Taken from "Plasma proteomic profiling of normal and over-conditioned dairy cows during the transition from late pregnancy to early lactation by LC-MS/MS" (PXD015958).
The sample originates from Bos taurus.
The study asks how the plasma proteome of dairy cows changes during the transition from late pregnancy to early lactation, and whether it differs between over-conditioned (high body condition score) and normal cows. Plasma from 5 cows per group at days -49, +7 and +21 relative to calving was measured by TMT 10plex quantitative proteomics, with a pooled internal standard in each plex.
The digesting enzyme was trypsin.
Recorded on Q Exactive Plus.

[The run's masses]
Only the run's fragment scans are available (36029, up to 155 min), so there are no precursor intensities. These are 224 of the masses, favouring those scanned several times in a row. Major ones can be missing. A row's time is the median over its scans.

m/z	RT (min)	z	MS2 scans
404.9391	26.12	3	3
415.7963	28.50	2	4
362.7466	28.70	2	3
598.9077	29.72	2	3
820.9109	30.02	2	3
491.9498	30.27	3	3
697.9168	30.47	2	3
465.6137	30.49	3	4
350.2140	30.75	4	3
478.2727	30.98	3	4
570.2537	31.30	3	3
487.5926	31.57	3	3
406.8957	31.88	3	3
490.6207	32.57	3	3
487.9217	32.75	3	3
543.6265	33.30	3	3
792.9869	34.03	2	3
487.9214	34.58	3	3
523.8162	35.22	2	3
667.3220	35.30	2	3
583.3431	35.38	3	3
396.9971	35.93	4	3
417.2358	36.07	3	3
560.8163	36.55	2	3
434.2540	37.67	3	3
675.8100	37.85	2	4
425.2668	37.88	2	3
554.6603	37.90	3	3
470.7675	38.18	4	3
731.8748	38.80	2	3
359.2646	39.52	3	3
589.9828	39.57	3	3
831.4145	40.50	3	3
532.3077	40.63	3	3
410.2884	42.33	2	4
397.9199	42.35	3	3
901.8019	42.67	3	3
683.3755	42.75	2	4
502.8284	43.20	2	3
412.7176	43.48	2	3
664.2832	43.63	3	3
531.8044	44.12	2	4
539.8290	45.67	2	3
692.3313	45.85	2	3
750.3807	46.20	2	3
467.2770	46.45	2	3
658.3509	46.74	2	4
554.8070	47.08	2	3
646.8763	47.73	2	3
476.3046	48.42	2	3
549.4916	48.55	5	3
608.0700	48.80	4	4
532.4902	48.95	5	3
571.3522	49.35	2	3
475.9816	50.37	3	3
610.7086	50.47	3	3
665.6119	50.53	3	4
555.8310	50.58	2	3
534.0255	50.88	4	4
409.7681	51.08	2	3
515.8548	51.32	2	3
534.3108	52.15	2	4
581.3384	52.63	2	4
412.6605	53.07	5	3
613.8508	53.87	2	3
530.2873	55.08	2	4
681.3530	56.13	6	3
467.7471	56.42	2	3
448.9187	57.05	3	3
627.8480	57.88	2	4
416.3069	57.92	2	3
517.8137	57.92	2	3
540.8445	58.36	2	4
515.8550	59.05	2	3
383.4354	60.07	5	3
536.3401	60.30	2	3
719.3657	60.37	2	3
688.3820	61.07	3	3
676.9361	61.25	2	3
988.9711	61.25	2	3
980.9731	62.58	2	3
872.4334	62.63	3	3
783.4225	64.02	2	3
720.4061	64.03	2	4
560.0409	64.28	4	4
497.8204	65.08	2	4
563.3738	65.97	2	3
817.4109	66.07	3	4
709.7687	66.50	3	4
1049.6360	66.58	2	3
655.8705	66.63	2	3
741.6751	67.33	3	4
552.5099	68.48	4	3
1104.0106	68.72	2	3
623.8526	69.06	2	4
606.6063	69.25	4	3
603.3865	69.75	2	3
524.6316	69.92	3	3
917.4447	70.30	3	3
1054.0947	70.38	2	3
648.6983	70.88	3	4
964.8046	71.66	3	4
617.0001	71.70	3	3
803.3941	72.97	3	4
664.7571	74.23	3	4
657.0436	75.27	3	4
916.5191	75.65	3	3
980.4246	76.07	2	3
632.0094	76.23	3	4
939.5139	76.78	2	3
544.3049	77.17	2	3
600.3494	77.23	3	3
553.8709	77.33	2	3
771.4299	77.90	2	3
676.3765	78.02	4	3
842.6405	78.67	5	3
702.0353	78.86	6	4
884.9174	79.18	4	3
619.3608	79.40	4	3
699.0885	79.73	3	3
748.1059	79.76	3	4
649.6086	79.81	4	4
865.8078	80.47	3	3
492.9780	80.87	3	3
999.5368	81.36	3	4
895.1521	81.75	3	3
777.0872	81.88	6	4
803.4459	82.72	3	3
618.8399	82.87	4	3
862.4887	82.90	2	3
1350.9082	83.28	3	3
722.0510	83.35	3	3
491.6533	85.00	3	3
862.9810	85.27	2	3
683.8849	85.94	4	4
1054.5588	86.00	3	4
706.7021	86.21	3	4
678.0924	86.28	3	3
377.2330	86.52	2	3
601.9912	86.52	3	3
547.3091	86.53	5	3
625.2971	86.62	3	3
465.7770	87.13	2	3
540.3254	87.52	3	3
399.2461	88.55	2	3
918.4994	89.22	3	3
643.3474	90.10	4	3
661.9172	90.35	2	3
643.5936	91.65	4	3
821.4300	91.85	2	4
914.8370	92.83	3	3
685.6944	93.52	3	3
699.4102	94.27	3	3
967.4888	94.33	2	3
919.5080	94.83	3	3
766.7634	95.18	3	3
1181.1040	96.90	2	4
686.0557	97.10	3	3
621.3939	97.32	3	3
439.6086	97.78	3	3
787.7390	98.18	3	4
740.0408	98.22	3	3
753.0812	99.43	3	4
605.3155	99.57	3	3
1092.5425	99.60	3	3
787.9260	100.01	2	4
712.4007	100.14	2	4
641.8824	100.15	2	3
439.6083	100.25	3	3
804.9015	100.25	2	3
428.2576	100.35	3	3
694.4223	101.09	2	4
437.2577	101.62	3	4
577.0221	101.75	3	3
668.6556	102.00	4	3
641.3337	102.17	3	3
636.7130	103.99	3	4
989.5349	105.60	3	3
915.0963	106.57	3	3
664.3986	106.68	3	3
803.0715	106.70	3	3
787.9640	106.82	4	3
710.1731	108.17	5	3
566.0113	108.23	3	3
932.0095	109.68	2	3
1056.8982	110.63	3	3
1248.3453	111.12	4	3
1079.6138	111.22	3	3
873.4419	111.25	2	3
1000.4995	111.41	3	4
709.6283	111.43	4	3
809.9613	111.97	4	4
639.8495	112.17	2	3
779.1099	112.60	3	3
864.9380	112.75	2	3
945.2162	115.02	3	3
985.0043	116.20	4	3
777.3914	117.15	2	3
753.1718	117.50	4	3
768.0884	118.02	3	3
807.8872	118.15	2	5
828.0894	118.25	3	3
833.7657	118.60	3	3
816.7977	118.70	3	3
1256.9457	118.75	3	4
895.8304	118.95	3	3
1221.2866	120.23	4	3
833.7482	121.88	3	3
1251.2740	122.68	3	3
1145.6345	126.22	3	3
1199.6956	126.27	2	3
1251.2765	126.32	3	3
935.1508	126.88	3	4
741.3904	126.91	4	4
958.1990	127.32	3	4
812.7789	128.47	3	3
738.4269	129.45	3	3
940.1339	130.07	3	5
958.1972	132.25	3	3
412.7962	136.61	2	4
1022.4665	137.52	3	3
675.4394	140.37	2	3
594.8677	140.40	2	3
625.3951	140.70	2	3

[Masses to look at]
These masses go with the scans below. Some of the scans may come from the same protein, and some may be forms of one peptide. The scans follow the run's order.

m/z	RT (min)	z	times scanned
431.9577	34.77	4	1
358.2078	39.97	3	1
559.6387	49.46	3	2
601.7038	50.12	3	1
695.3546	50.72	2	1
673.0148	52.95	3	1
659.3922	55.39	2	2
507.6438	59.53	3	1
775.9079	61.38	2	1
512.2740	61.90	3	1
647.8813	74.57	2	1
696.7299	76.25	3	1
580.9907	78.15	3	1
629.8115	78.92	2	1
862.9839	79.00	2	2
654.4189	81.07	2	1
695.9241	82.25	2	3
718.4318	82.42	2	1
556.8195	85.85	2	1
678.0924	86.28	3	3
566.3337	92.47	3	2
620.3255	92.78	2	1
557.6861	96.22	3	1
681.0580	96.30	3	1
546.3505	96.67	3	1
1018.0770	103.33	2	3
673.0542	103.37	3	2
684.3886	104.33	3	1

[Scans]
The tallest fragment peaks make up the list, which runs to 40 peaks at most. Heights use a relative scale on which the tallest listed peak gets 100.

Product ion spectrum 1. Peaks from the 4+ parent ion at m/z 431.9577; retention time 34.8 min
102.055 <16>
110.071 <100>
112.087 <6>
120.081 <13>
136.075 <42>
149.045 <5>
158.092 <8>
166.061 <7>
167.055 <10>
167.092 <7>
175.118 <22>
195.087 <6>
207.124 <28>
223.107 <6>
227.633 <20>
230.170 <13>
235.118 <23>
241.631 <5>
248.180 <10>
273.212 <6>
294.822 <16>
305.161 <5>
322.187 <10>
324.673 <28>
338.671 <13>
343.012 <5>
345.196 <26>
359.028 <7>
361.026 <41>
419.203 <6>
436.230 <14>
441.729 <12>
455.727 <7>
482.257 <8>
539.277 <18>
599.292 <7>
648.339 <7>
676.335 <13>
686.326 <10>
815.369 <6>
Fragment ions:
  175.118 y1 +R
  322.187 y2 +F
  436.230 y3 +N
  599.292 y4 +Y
  686.326 y5 +S
  815.369 y6 +E
  345.196 b1 +[TMT6plex]-D
  482.257 b2 +H
  241.631 b2^2
  539.277 b3 +G
  676.335 b4 +H
  338.671 b4^2
  455.727 b6^2 +PH
  158.092 y1-17
  305.161 y2-17
  419.203 y3-17
  648.339 a4
  167.092 HG-28 internal
  195.087 HG internal
  207.124 HP-28 internal
  235.118 HP internal
  102.055 Imm-E
  110.071 Imm-H
  112.087 Imm-R-17
  120.081 Imm-F
  136.075 Imm-Y
  230.170 intact tag
Plausible peptides: {"[TMT6plex]-DHGHPHESYNFR": "99%"}

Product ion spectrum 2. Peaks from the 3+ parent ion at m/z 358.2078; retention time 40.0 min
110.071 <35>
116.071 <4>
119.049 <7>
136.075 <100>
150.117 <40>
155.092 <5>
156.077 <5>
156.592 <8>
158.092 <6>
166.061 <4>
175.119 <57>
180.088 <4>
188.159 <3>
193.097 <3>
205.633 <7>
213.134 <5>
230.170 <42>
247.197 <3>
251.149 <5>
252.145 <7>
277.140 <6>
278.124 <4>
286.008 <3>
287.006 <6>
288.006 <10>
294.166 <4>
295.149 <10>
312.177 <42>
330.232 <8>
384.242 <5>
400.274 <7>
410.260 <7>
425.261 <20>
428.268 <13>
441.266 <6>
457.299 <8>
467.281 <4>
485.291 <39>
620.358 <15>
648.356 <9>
Fragment ions:
  175.119 y1 +R
  312.177 y2 +H
  156.592 y2^2
  425.261 y3 +I
  213.134 y3^2
  428.268 b2 +[TMT6plex]-PT
  485.291 b3 +G
  648.356 b4 +Y
  158.092 y1-17
  294.166 y2-18
  295.149 y2-17
  410.260 b2-18
  467.281 b3-18
  400.274 a2
  457.299 a3
  620.358 a4
  251.149 IH internal
  110.071 Imm-H
  136.075 Imm-Y
  230.170 intact tag
Plausible peptides: {"[TMT6plex]-PTGYIHR": "95%"}

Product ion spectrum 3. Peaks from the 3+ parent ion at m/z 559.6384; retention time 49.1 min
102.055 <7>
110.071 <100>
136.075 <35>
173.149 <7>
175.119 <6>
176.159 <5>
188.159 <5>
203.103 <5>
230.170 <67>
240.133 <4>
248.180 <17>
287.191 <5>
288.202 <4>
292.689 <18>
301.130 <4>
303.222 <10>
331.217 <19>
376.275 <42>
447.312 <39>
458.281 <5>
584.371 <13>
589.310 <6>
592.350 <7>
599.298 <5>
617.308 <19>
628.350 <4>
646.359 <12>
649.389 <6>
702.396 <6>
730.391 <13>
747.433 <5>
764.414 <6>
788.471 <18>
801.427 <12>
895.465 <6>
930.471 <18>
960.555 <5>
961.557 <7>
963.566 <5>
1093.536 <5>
Fragment ions:
  376.275 y1 +K[TMT6plex]
  447.312 y2 +A
  584.371 y3 +H
  292.689 y3^2
  747.433 y4 +Y
  617.308 b5
  730.391 b6 +L
  801.427 b7 +A
  930.471 b8 +E
  1093.536 b9 +Y
  599.298 b5-18
  331.217 a1
  589.310 a5
  702.396 a6
  301.130 YH internal
  102.055 Imm-E
  110.071 Imm-H
  136.075 Imm-Y
  230.170 intact tag
Plausible peptides: {"[TMT6plex]-EGGGSLAEYHAK[TMT6plex]": "98%"}

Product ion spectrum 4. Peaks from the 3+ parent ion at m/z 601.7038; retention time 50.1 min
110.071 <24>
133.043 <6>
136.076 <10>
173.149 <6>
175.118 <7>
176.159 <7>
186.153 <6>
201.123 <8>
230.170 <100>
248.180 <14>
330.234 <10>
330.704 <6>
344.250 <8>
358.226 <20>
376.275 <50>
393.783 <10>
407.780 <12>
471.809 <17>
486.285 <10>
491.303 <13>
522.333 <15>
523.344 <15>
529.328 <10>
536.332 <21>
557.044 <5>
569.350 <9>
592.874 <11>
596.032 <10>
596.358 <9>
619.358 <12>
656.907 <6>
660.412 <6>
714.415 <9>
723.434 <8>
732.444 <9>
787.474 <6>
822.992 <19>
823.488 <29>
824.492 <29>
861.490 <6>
Fragment ions:
  376.275 y1 +K[TMT6plex]
  491.303 y2 +D
  619.358 y3 +Q
  732.444 y4 +L
  861.490 y5 +E
  723.434 y8^2 +K[TMT6plex]VQ
  358.226 b1 +[TMT6plex]-Q
  407.780 b3^2 +K[TMT6plex]V
  471.809 b4^2 +Q
  536.332 b5^2 +E
  592.874 b6^2 +L
  656.907 b7^2 +Q
  714.415 b8^2 +D
  330.234 a1
  596.032 parent-17^3
  230.170 intact tag
Plausible peptides: {"[TMT6plex]-QK[TMT6plex]VQELQDK[TMT6plex]": "99%"}

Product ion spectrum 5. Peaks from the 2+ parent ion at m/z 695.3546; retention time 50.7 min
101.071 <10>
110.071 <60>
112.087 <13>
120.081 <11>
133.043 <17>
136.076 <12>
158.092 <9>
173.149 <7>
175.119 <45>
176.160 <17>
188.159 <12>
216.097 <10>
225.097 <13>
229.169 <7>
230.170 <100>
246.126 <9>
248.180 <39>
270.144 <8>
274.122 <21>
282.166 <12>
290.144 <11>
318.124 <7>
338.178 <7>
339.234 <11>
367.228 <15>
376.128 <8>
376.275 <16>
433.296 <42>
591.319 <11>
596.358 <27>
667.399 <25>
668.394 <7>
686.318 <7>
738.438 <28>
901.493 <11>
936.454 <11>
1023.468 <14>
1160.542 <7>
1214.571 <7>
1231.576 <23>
Fragment ions:
  175.119 y1 +R
  686.318 y5
  936.454 y7 +HI
  1023.468 y8 +S
  367.228 b1 +[TMT6plex]-H
  591.319 b3 +SH
  158.092 y1-17
  318.124 y2-17
  339.234 a1
  110.071 Imm-H
  112.087 Imm-R-17
  120.081 Imm-F
  133.043 Imm-C(cam)
  230.170 intact tag
Plausible peptides: {"[TMT6plex]-HSHIFGFC[Carbamidomethyl]R": "99%"}

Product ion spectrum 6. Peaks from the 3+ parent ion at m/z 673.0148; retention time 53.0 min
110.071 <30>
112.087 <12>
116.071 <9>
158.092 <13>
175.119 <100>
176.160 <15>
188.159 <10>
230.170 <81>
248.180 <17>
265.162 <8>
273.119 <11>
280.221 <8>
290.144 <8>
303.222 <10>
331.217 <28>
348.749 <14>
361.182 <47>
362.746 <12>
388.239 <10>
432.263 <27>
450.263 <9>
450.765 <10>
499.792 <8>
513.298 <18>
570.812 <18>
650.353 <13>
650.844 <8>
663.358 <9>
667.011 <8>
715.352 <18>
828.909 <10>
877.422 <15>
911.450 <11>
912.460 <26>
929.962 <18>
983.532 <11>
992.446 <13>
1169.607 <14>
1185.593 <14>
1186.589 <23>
Fragment ions:
  175.119 y1 +R
  877.422 y7
  992.446 y8 +D
  362.746 b2^2 +[TMT6plex]-K[TMT6plex]H
  513.298 b4^2 +WD
  570.812 b5^2 +D
  715.352 b7^2 +C[Carbamidomethyl]E
  828.909 b9^2 +LN
  158.092 y1-17
  667.011 parent-18^3
  110.071 Imm-H
  112.087 Imm-R-17
  230.170 intact tag
Plausible peptides: {"[TMT6plex]-K[TMT6plex]HWDDC[Carbamidomethyl]ELNVSR": "99%"}

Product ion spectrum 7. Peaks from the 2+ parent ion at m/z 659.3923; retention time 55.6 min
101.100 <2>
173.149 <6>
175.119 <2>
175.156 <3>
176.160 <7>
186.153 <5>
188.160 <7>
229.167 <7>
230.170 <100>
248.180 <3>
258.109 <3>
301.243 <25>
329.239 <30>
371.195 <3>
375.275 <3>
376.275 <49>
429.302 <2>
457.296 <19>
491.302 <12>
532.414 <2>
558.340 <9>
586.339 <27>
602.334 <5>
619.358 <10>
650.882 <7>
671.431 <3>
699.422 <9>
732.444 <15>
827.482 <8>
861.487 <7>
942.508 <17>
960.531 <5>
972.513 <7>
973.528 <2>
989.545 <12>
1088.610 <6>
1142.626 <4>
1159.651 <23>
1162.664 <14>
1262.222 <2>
Relative to scan 4, this peptide measures about 485.32 Da lighter. Recurring here: that scan's y1, y2, y3, y4 and y5.
Fragment ions:
  376.275 y1 +K[TMT6plex]
  491.302 y2 +D
  619.358 y3 +Q
  732.444 y4 +L
  861.487 y5 +E
  989.545 y6 +Q
  329.239 b1 +[TMT6plex]-V
  457.296 b2 +Q
  586.339 b3 +E
  699.422 b4 +L
  827.482 b5 +Q
  942.508 b6 +D
  602.334 y3-17
  972.513 y6-17
  301.243 a1
  429.302 a2
  558.340 a3
  671.431 a4
  650.882 parent-17^2
  258.109 QE internal
  371.195 QEL internal
  230.170 intact tag
Plausible peptides: {"[TMT6plex]-VQELQDK[TMT6plex]": "99%"}

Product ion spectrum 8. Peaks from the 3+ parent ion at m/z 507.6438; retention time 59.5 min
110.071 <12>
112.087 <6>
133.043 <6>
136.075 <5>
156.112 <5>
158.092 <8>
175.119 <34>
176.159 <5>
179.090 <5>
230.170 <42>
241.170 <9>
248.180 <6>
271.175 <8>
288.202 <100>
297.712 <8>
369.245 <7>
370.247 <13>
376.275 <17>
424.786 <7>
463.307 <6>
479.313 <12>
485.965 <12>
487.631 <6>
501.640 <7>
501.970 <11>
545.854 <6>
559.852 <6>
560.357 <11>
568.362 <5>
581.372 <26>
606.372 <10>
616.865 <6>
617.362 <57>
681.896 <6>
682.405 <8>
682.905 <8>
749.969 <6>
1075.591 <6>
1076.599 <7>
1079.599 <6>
Fragment ions:
  175.119 y1 +R
  288.202 y2 +L
  559.852 b6^2
  617.362 b7^2 +D
  158.092 y1-17
  271.175 y2-17
  501.640 parent-18^3
  501.970 parent-17^3
  112.087 Imm-R-17
  230.170 intact tag
Plausible peptides: {"[TMT6plex]-AK[TMT6plex]PVLEDLR with a sodium ion in place of a proton (+21.982 Da); the site is not settled": "40%"}

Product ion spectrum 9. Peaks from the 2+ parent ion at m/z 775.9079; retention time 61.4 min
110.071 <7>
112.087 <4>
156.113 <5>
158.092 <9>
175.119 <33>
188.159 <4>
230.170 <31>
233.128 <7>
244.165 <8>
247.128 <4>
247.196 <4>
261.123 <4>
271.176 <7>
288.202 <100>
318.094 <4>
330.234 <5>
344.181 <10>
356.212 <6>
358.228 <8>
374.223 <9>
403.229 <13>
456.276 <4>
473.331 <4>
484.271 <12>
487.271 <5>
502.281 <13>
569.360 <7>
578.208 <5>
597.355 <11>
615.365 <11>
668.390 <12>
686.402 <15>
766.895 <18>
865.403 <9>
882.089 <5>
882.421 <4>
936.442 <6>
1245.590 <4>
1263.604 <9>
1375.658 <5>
Fragment ions: no assignments
Plausible peptides: no reliable match

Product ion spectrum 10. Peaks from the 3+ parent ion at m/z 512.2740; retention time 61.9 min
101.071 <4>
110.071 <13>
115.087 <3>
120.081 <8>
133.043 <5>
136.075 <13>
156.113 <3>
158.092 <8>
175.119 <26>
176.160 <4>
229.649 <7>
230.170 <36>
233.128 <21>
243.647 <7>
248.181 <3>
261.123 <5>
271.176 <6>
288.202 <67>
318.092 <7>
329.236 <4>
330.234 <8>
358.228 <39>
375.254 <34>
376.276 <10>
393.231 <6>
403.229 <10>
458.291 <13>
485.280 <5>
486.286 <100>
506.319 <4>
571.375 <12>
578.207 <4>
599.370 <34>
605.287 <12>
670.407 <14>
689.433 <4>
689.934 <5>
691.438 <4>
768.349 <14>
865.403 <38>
Fragment ions:
  175.119 y1 +R
  288.202 y2 +L
  403.229 y3 +D
  605.287 y5 +SD
  768.349 y6 +Y
  865.403 y7 +P
  358.228 b1 +[TMT6plex]-Q
  486.286 b2 +Q
  599.370 b3 +L
  670.407 b4 +A
  158.092 y1-17
  271.176 y2-17
  330.234 a1
  458.291 a2
  571.375 a3
  233.128 PY-28 internal
  261.123 PY internal
  318.092 SDD internal
  578.207 PYSDD internal
  101.071 Imm-Q
  136.075 Imm-Y
  230.170 intact tag
Plausible peptides: {"[TMT6plex]-QQLAPYSDDLR": "99%"}

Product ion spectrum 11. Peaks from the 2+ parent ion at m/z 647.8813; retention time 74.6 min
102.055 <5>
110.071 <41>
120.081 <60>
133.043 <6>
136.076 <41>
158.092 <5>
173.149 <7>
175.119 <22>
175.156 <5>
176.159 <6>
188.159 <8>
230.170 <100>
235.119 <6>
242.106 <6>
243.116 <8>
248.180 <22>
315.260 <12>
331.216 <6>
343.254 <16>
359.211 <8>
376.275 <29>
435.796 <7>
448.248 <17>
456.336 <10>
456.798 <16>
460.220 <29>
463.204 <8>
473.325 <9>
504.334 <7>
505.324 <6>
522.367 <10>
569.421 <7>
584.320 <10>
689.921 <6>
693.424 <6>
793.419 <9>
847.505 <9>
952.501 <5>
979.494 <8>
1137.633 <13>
Fragment ions: no assignments
Plausible peptides: no peptide assigned

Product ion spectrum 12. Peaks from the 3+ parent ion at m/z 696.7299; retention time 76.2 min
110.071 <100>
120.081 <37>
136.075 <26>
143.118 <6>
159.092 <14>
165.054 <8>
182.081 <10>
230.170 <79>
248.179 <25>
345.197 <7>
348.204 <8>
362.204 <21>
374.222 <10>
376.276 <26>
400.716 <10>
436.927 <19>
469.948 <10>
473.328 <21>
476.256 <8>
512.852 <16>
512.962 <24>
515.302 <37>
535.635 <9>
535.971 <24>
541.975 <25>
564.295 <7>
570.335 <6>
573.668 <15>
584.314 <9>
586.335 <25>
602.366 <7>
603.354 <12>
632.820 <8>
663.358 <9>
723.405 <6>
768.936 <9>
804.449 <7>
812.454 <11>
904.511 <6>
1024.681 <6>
Fragment ions:
  182.081 y1 +Y
  515.302 b3 +[TMT6plex]-VAD
  586.335 b4 +A
  723.405 b5 +H
  362.204 b5^2
  476.256 b7^2 +LD
  768.936 b10^2 +K[TMT6plex]VE
  812.454 b11^2 +S
  904.511 b13^2 +IA
  110.071 Imm-H
  136.075 Imm-Y
  230.170 intact tag
Plausible peptides: {"[TMT6plex]-VADAHLDK[TMT6plex]VESIAVY": "99%"}

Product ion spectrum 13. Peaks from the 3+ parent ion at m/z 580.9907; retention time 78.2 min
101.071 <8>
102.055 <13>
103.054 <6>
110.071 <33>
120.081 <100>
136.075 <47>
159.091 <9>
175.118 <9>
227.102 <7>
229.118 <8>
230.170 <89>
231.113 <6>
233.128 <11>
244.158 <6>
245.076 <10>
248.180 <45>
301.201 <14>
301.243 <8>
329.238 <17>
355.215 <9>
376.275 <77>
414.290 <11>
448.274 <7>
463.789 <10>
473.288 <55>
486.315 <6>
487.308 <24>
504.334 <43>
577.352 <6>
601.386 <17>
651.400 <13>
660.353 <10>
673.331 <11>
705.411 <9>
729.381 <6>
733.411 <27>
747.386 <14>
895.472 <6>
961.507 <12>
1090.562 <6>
Fragment ions: no assignments
Plausible peptides: not identified

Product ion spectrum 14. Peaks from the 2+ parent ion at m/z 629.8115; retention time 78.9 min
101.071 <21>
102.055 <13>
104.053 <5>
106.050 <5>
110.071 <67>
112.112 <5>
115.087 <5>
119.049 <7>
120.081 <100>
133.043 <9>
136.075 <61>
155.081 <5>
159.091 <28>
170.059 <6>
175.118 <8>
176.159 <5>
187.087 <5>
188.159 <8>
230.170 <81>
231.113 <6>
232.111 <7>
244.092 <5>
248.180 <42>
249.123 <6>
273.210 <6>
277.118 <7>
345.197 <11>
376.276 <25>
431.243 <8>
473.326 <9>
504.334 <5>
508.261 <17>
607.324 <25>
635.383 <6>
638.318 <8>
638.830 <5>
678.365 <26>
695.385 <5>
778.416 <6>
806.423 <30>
Fragment ions:
  106.050 y1 +S
  345.197 b1 +[TMT6plex]-D
  508.261 b2 +Y
  607.324 b3 +V
  678.365 b4 +A
  806.423 b5 +Q
  101.071 Imm-Q
  102.055 Imm-E
  120.081 Imm-F
  136.075 Imm-Y
  230.170 intact tag
Plausible peptides: {"[TMT6plex]-DYVAQFEAS": "98%"}

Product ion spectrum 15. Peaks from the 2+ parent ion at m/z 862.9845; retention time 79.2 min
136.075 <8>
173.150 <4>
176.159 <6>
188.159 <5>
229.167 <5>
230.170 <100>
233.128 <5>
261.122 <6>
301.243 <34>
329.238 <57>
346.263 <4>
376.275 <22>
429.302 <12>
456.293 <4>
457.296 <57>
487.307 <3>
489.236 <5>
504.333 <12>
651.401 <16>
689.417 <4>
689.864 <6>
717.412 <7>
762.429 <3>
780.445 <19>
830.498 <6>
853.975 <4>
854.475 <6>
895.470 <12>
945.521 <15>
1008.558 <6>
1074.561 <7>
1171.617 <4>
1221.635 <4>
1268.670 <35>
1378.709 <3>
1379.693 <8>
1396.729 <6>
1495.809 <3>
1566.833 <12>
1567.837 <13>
Fragment ions:
  376.275 y1 +K[TMT6plex]
  504.333 y2 +Q
  651.401 y3 +F
  780.445 y4 +E
  895.470 y5 +D
  1008.558 y6 +L
  1171.617 y7 +Y
  1268.670 y8 +P
  1396.729 y9 +Q
  329.238 b1 +[TMT6plex]-V
  457.296 b2 +Q
  717.412 b4 +PY
  830.498 b5 +L
  945.521 b6 +D
  1074.561 b7 +E
  1221.635 b8 +F
  487.307 y2-17
  762.429 y4-18
  1378.709 y9-18
  1379.693 y9-17
  689.864 y9-18^2
  301.243 a1
  429.302 a2
  689.417 a4
  853.975 parent-18^2
  854.475 parent-17^2
  233.128 PY-28 internal
  261.122 PY internal
  489.236 PYLD internal
  136.075 Imm-Y
  230.170 intact tag
Plausible peptides: {"[TMT6plex]-VQPYLDEFQK[TMT6plex]": "99%"}

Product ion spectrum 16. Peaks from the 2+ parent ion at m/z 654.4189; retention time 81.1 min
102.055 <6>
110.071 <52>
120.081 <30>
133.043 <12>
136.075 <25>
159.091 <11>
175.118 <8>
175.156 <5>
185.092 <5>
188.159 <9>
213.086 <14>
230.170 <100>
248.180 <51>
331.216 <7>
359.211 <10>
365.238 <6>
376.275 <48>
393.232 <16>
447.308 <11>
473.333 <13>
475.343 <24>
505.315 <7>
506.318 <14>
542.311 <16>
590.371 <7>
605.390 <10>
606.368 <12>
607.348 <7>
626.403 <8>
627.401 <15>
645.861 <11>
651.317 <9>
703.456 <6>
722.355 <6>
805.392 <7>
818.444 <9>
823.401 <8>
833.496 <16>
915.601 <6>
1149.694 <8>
Fragment ions:
  376.275 y1 +K[TMT6plex]
  475.343 y2 +V
  590.371 y3 +D
  703.456 y4 +L
  915.601 y6 +LV
  393.232 b1 +[TMT6plex]-Y
  506.318 b2 +L
  605.390 b3 +V
  833.496 b5 +LD
  365.238 a1
  136.075 Imm-Y
  230.170 intact tag
Plausible peptides: {"[TMT6plex]-YLVLDVK[TMT6plex]": "99%"}

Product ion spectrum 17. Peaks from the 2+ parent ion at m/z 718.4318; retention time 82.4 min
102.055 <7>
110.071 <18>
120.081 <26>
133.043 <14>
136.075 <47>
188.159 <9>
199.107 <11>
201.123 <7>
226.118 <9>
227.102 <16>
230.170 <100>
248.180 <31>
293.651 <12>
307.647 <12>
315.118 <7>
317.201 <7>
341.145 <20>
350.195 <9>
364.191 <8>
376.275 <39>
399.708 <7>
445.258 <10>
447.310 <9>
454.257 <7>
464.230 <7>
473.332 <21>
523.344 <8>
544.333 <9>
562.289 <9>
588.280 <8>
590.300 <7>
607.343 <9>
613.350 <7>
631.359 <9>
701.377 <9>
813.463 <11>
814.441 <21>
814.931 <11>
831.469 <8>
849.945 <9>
Fragment ions:
  376.275 y1 +K[TMT6plex]
  523.344 y2 +F
  588.280 b3 +[TMT6plex]-DNE
  814.441 b5 +LL
  317.201 a1
  102.055 Imm-E
  120.081 Imm-F
  230.170 intact tag
Plausible peptides: {"[TMT6plex]-DNELLVFK[TMT6plex]": "98%"}

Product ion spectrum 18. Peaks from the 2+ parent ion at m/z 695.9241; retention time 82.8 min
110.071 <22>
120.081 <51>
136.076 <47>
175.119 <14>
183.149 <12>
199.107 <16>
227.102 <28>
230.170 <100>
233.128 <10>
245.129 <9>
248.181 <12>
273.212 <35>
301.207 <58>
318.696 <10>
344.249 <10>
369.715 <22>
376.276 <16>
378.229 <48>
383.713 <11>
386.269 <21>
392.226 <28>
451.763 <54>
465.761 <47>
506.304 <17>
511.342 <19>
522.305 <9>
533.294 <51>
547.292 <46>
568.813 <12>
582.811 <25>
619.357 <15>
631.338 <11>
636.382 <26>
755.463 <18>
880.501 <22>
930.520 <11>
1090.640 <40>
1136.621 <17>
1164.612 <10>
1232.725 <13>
Fragment ions:
  175.119 y1 +R
  636.382 y6
  318.696 y6^2
  392.226 y7^2 +F
  880.501 y8 +P
  1090.640 y10 +PL
  301.207 b1 +[TMT6plex]-A
  511.342 b3 +PL
  755.463 b5 +PF
  522.305 y5-17
  619.357 y6-17
  383.713 y7-17^2
  273.212 a1
  120.081 Imm-F
  230.170 intact tag
Plausible peptides: {"[TMT6plex]-APLPFPPPGLR": "99%"}

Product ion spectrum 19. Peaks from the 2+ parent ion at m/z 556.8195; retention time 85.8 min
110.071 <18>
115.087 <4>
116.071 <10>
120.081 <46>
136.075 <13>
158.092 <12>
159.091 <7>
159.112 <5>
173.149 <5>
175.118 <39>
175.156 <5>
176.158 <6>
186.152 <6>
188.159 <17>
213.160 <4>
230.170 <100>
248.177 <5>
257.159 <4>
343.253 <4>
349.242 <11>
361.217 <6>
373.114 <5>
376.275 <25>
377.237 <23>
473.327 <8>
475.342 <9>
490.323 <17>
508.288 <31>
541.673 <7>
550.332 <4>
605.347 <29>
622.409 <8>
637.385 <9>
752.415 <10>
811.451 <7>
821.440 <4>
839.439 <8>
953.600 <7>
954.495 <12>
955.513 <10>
Fragment ions:
  175.118 y1 +R
  361.217 y3 +SV
  508.288 y4 +F
  377.237 b1 +[TMT6plex]-F
  490.323 b2 +L
  605.347 b3 +D
  752.415 b4 +F
  839.439 b5 +S
  158.092 y1-17
  257.159 y2-17
  821.440 b5-18
  349.242 a1
  811.451 a5
  120.081 Imm-F
  230.170 intact tag
Plausible peptides: {"[TMT6plex]-FLDFSVR": "99%"}

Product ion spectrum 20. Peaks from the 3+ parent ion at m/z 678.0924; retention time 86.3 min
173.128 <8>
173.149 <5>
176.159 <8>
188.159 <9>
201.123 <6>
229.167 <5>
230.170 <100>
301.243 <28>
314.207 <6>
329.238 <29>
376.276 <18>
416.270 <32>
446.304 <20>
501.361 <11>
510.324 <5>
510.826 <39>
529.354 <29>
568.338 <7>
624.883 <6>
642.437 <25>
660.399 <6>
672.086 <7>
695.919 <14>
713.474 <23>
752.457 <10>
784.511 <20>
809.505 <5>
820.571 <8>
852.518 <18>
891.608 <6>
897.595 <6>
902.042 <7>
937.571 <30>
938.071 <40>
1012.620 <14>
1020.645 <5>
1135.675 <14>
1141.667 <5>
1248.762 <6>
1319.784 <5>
Fragment ions:
  376.276 y1 +K[TMT6plex]
  820.571 y3 +SK[TMT6plex]
  891.608 y4 +A
  446.304 y4^2
  1020.645 y5 +E
  510.826 y5^2
  1135.675 y6 +D
  568.338 y6^2
  1248.762 y7 +I
  624.883 y7^2
  1319.784 y8 +A
  660.399 y8^2
  695.919 y9^2 +A
  752.457 y10^2 +L
  852.518 y12^2 +SI
  329.238 b1 +[TMT6plex]-V
  416.270 b2 +S
  529.354 b3 +I
  642.437 b4 +L
  713.474 b5 +A
  784.511 b6 +A
  897.595 b7 +I
  1012.620 b8 +D
  1141.667 b9 +E
  301.243 a1
  501.361 a3
  672.086 parent-18^3
  173.128 SI-28 internal
  201.123 SI internal
  314.207 SIL internal
  230.170 intact tag
Plausible peptides: {"[TMT6plex]-VSILAAIDEASK[TMT6plex]K[TMT6plex]": "99%"}

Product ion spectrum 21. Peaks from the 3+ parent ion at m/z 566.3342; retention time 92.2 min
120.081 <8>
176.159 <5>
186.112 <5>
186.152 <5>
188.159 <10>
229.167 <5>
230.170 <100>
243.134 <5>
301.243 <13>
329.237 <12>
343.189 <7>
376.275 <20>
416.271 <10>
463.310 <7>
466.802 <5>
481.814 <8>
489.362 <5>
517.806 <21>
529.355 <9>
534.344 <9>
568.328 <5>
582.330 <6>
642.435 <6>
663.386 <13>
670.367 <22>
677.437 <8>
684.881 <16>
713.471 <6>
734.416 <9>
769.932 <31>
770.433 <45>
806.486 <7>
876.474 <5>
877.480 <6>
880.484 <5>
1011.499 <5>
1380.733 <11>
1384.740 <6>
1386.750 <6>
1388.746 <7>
Against scan 20, the neutral mass is about 335.27 Da lighter. The peaks in common include scan 20's b1, b2, b3, b4, b5 and y1. Moved by the same mass, divided by the ion's charge: scan 20's y12^2 to 684.881 (y11^2 here).
Fragment ions:
  376.275 y1 +K[TMT6plex]
  463.310 y2 +S
  534.344 y3 +A
  663.386 y4 +E
  684.881 y11^2
  329.237 b1 +[TMT6plex]-V
  416.271 b2 +S
  529.355 b3 +I
  642.435 b4 +L
  713.471 b5 +A
  301.243 a1
  230.170 intact tag
Plausible peptides: {"[TMT6plex]-VSILAAIDEASK[TMT6plex] plus a sodium ion in place of a proton (+21.982 Da), site not determined": "90%"}

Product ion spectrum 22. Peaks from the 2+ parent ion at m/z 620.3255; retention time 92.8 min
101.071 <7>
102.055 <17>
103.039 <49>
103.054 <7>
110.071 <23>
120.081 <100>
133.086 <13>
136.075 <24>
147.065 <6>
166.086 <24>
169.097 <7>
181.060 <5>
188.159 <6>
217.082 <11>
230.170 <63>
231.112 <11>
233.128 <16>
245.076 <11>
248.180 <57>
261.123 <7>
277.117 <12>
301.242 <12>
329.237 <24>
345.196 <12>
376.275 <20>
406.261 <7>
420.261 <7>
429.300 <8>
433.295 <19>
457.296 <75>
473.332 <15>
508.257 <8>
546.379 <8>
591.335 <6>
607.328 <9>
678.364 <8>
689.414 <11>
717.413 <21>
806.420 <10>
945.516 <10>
Relative to scan 15, this peptide measures about 485.32 Da lighter. Recurring here: scan 15's b1, b2, b4 and b6. Shifted by that mass: that scan's y3 to 166.086 (y1 here).
Fragment ions:
  166.086 y1 +F
  329.237 b1 +[TMT6plex]-V
  457.296 b2 +Q
  717.413 b4 +PY
  945.516 b6 +LD
  277.117 y2-18
  301.242 a1
  429.300 a2
  689.414 a4
  217.082 DE-28 internal
  233.128 PY-28 internal
  245.076 DE internal
  261.123 PY internal
  101.071 Imm-Q
  102.055 Imm-E
  120.081 Imm-F
  136.075 Imm-Y
  230.170 intact tag
Plausible peptides: {"[TMT6plex]-VQPYLDEF": "98%"}

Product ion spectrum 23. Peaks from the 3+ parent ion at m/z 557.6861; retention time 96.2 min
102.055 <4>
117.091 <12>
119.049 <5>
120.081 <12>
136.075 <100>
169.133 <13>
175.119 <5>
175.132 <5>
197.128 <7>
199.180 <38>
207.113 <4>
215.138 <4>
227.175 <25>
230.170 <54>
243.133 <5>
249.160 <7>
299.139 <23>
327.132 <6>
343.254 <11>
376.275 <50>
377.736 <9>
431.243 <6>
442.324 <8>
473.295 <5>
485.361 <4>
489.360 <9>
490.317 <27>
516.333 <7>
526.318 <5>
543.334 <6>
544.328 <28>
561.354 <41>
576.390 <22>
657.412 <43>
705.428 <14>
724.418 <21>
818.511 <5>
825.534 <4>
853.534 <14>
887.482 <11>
Fragment ions: no assignments
Plausible peptides: unknown

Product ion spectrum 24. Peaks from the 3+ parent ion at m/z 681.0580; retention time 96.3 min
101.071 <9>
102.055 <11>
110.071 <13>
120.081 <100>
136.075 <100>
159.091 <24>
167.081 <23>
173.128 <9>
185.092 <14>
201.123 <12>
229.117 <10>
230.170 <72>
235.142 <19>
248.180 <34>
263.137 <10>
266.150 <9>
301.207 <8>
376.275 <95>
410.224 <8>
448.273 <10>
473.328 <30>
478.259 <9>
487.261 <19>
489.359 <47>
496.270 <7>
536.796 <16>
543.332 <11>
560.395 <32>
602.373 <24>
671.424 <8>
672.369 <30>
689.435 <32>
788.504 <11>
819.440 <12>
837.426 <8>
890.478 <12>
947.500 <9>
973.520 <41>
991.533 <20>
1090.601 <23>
Fragment ions:
  376.275 y1 +K[TMT6plex]
  489.359 y2 +I
  560.395 y3 +A
  689.435 y4 +E
  788.504 y5 +V
  672.369 b3 +[TMT6plex]-VK[Succinyl]D
  819.440 b4 +F
  410.224 b4^2
  890.478 b5 +A
  991.533 b6 +T
  496.270 b6^2
  1090.601 b7 +V
  671.424 y4-18
  973.520 b6-18
  487.261 b6-18^2
  536.796 b7-18^2
  173.128 TV-28 internal
  201.123 TV internal
  229.117 VE internal
  235.142 VY-28 internal
  263.137 VY internal
  102.055 Imm-E
  120.081 Imm-F
  136.075 Imm-Y
  230.170 intact tag
Plausible peptides: {"[TMT6plex]-VK[Succinyl]DFATVYVEAIK[TMT6plex]": "90%"}

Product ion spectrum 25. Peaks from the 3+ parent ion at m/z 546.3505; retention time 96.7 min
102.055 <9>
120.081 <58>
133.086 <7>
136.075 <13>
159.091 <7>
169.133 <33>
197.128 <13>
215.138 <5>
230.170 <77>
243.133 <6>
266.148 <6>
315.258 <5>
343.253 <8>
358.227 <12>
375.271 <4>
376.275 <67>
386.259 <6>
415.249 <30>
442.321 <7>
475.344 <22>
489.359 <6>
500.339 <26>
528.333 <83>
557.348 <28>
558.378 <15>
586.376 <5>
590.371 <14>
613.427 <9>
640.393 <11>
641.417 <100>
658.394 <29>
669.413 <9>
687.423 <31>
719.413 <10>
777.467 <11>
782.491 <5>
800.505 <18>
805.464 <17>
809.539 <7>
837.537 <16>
Fragment ions:
  376.275 y1 +K[TMT6plex]
  489.359 y2 +L
  558.378 y3 +S[Dehydrated]
  687.423 y4 +E
  800.505 y5 +L
  358.227 b1 +[TMT6plex]-Q
  415.249 b2 +G
  528.333 b3 +L
  641.417 b4 +L
  837.537 b6 +PV
  669.413 y4-18
  782.491 y5-18
  500.339 a3
  809.539 a6
  169.133 PV-28 internal
  197.128 PV internal
  215.138 LE-28 internal
  243.133 LE internal
  102.055 Imm-E
  230.170 intact tag
Plausible peptides: {"[TMT6plex]-QGLLPVLES[Dehydrated]LK[TMT6plex]": "90%"}

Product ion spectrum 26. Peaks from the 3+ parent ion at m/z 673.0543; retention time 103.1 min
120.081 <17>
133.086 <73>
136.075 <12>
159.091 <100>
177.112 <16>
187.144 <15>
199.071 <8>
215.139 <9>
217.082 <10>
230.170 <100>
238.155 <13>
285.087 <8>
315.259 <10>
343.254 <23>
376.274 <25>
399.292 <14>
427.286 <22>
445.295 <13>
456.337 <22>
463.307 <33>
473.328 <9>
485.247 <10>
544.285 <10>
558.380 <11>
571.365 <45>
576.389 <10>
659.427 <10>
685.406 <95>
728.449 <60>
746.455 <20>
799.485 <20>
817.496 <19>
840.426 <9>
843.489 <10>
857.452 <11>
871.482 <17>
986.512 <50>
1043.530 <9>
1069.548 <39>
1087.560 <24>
Fragment ions:
  376.274 y1 +K[TMT6plex]
  463.307 y2 +S
  576.389 y3 +L
  659.427 y4 +T[Dehydrated]
  746.455 y5 +S
  817.496 y6 +A
  343.254 b1 +[TMT6plex]-L
  456.337 b2 +L
  571.365 b3 +D
  685.406 b4 +N
  871.482 b5 +W
  986.512 b6 +D
  1087.560 b7 +T
  445.295 y2-18
  558.380 y3-18
  728.449 y5-18
  799.485 y6-18
  1069.548 b7-18
  315.259 a1
  843.489 a5
  187.144 TL-28 internal
  199.071 DT-18 internal
  215.139 TL internal
  217.082 DT internal
  159.091 Imm-W
  230.170 intact tag
Plausible peptides: {"[TMT6plex]-LLDNWDTLAST[Dehydrated]LSK[TMT6plex]": "55%", "[TMT6plex]-LLDNWDTLASTLS[Dehydrated]K[TMT6plex]": "25%", "[TMT6plex]-LLDNWDTLAS[Dehydrated]TLSK[TMT6plex]": "10%"}

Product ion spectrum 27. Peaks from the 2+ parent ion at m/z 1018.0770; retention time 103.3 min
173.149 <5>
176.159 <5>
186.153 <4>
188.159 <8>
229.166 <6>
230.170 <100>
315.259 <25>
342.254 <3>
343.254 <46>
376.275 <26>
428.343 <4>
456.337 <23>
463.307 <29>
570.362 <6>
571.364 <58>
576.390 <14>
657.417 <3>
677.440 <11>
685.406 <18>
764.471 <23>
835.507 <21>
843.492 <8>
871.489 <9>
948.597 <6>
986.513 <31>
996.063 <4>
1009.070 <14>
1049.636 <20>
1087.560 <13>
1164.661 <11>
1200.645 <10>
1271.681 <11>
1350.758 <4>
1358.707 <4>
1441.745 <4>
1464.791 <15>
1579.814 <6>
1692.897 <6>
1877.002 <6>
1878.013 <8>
Fragment ions:
  376.275 y1 +K[TMT6plex]
  463.307 y2 +S
  576.390 y3 +L
  677.440 y4 +T
  764.471 y5 +S
  835.507 y6 +A
  948.597 y7 +L
  1049.636 y8 +T
  1164.661 y9 +D
  1464.791 y11 +NW
  1579.814 y12 +D
  1692.897 y13 +L
  343.254 b1 +[TMT6plex]-L
  456.337 b2 +L
  571.364 b3 +D
  685.406 b4 +N
  871.489 b5 +W
  986.513 b6 +D
  1087.560 b7 +T
  1200.645 b8 +L
  1271.681 b9 +A
  1358.707 b10 +S
  1441.745 b11-18
  315.259 a1
  428.343 a2
  657.417 a4
  843.492 a5
  1009.070 parent-18^2
  230.170 intact tag
Plausible peptides: {"[TMT6plex]-LLDNWDTLASTLSK[TMT6plex]": "99%"}

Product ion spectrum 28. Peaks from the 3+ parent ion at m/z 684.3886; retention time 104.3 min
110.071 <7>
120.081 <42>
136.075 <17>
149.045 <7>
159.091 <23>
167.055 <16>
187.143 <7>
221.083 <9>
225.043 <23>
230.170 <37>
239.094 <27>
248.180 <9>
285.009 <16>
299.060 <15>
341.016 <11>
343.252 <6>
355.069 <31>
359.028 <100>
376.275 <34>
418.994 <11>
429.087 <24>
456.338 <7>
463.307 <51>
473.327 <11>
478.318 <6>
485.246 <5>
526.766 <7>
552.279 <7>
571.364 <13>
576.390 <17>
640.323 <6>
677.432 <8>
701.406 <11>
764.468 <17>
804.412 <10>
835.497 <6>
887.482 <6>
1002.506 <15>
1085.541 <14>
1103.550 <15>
Compared with scan 27, this peptide measures about 16.00 Da heavier. Shared peaks include scan 27's b1, b2, b3, y1, y2, y3, y4 and y5. Moved by the same mass: that scan's b5 to 887.482, b6 to 1002.506, b7 to 1103.550.
Fragment ions:
  376.275 y1 +K[TMT6plex]
  463.307 y2 +S
  576.390 y3 +L
  677.432 y4 +T
  764.468 y5 +S
  343.252 b1 +[TMT6plex]-L
  456.338 b2 +L
  571.364 b3 +D
  887.482 b5 +NW[Oxidation]
  1002.506 b6 +D
  1103.550 b7 +T
  1085.541 b7-18
  159.091 Imm-W
  230.170 intact tag
Plausible peptides: {"[TMT6plex]-LLDNW[Oxidation]DTLASTLSK[TMT6plex]": "55%"}

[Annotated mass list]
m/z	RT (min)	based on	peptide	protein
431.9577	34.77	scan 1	[TMT6plex]-DHGHPHESYNFR	BTHRG
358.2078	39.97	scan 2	[TMT6plex]-PTGYIHR	BTHRG
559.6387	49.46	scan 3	[TMT6plex]-EGGGSLAEYHAK[TMT6plex]	APOA1
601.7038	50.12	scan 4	[TMT6plex]-QK[TMT6plex]VQELQDK[TMT6plex]	APOA1
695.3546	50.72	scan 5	[TMT6plex]-HSHIFGFC[Carbamidomethyl]R	BTHRG
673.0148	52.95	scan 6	[TMT6plex]-K[TMT6plex]HWDDC[Carbamidomethyl]ELNVSR	BTHRG
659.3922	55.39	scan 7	[TMT6plex]-VQELQDK[TMT6plex]	APOA1
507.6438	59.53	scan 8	[TMT6plex]-AK[TMT6plex]PVLEDLR with a sodium ion in place of a proton (+21.982 Da); the site is not settled (only a guess)	APOA1, if the peptide is right
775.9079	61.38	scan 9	unassigned	-
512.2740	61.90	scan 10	[TMT6plex]-QQLAPYSDDLR	APOA1
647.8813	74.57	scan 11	unassigned	-
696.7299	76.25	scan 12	[TMT6plex]-VADAHLDK[TMT6plex]VESIAVY	BTHRG
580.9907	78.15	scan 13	unassigned	-
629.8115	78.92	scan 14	[TMT6plex]-DYVAQFEAS	APOA1
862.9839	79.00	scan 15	[TMT6plex]-VQPYLDEFQK[TMT6plex]	APOA1
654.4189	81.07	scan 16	[TMT6plex]-YLVLDVK[TMT6plex]	BTHRG
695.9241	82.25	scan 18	[TMT6plex]-APLPFPPPGLR	BTHRG
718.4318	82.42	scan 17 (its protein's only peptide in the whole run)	[TMT6plex]-DNELLVFK[TMT6plex]	APCS (rests on one peptide)
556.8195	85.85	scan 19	[TMT6plex]-FLDFSVR	BTHRG
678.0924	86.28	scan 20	[TMT6plex]-VSILAAIDEASK[TMT6plex]K[TMT6plex]	APOA1
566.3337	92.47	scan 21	[TMT6plex]-VSILAAIDEASK[TMT6plex] and a sodium ion in place of a proton (+21.982 Da), position not fixed by the fragments	APOA1
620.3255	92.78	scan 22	[TMT6plex]-VQPYLDEF	APOA1
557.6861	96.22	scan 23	unassigned	-
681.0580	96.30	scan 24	[TMT6plex]-VK[Succinyl]DFATVYVEAIK[TMT6plex]	APOA1
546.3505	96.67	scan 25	[TMT6plex]-QGLLPVLES[Dehydrated]LK[TMT6plex]	APOA1
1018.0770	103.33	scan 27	[TMT6plex]-LLDNWDTLASTLSK[TMT6plex]	APOA1
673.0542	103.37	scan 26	[TMT6plex]-LLDNWDTLAST[Dehydrated]LSK[TMT6plex] (site uncertain)	APOA1
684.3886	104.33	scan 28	[TMT6plex]-LLDNW[Oxidation]DTLASTLSK[TMT6plex] (uncertain)	APOA1, if the peptide is right

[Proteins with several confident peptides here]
- Scans 1, 2, 5, 6, 12, 16, 18 and 19: 8 peptides of Histidine-rich glycoprotein (BTHRG, Q9BGU1). These scans cover residues 56-77, 87-98, 198-204, 214-222, 288-299, 319-329 and 475-481 of its 546 residues.
- Scans 3, 4, 7, 10, 14, 15, 20, 21, 22, 24, 25, 26 and 27: 12 peptides of Apolipoprotein A-I (APOA1, P15497). These scans cover residues 34-46, 51-59, 69-82, 120-129, 155-163, 184-194, 206-217 and 238-261 of its 265 residues. Scans 8 and 28 may belong here too.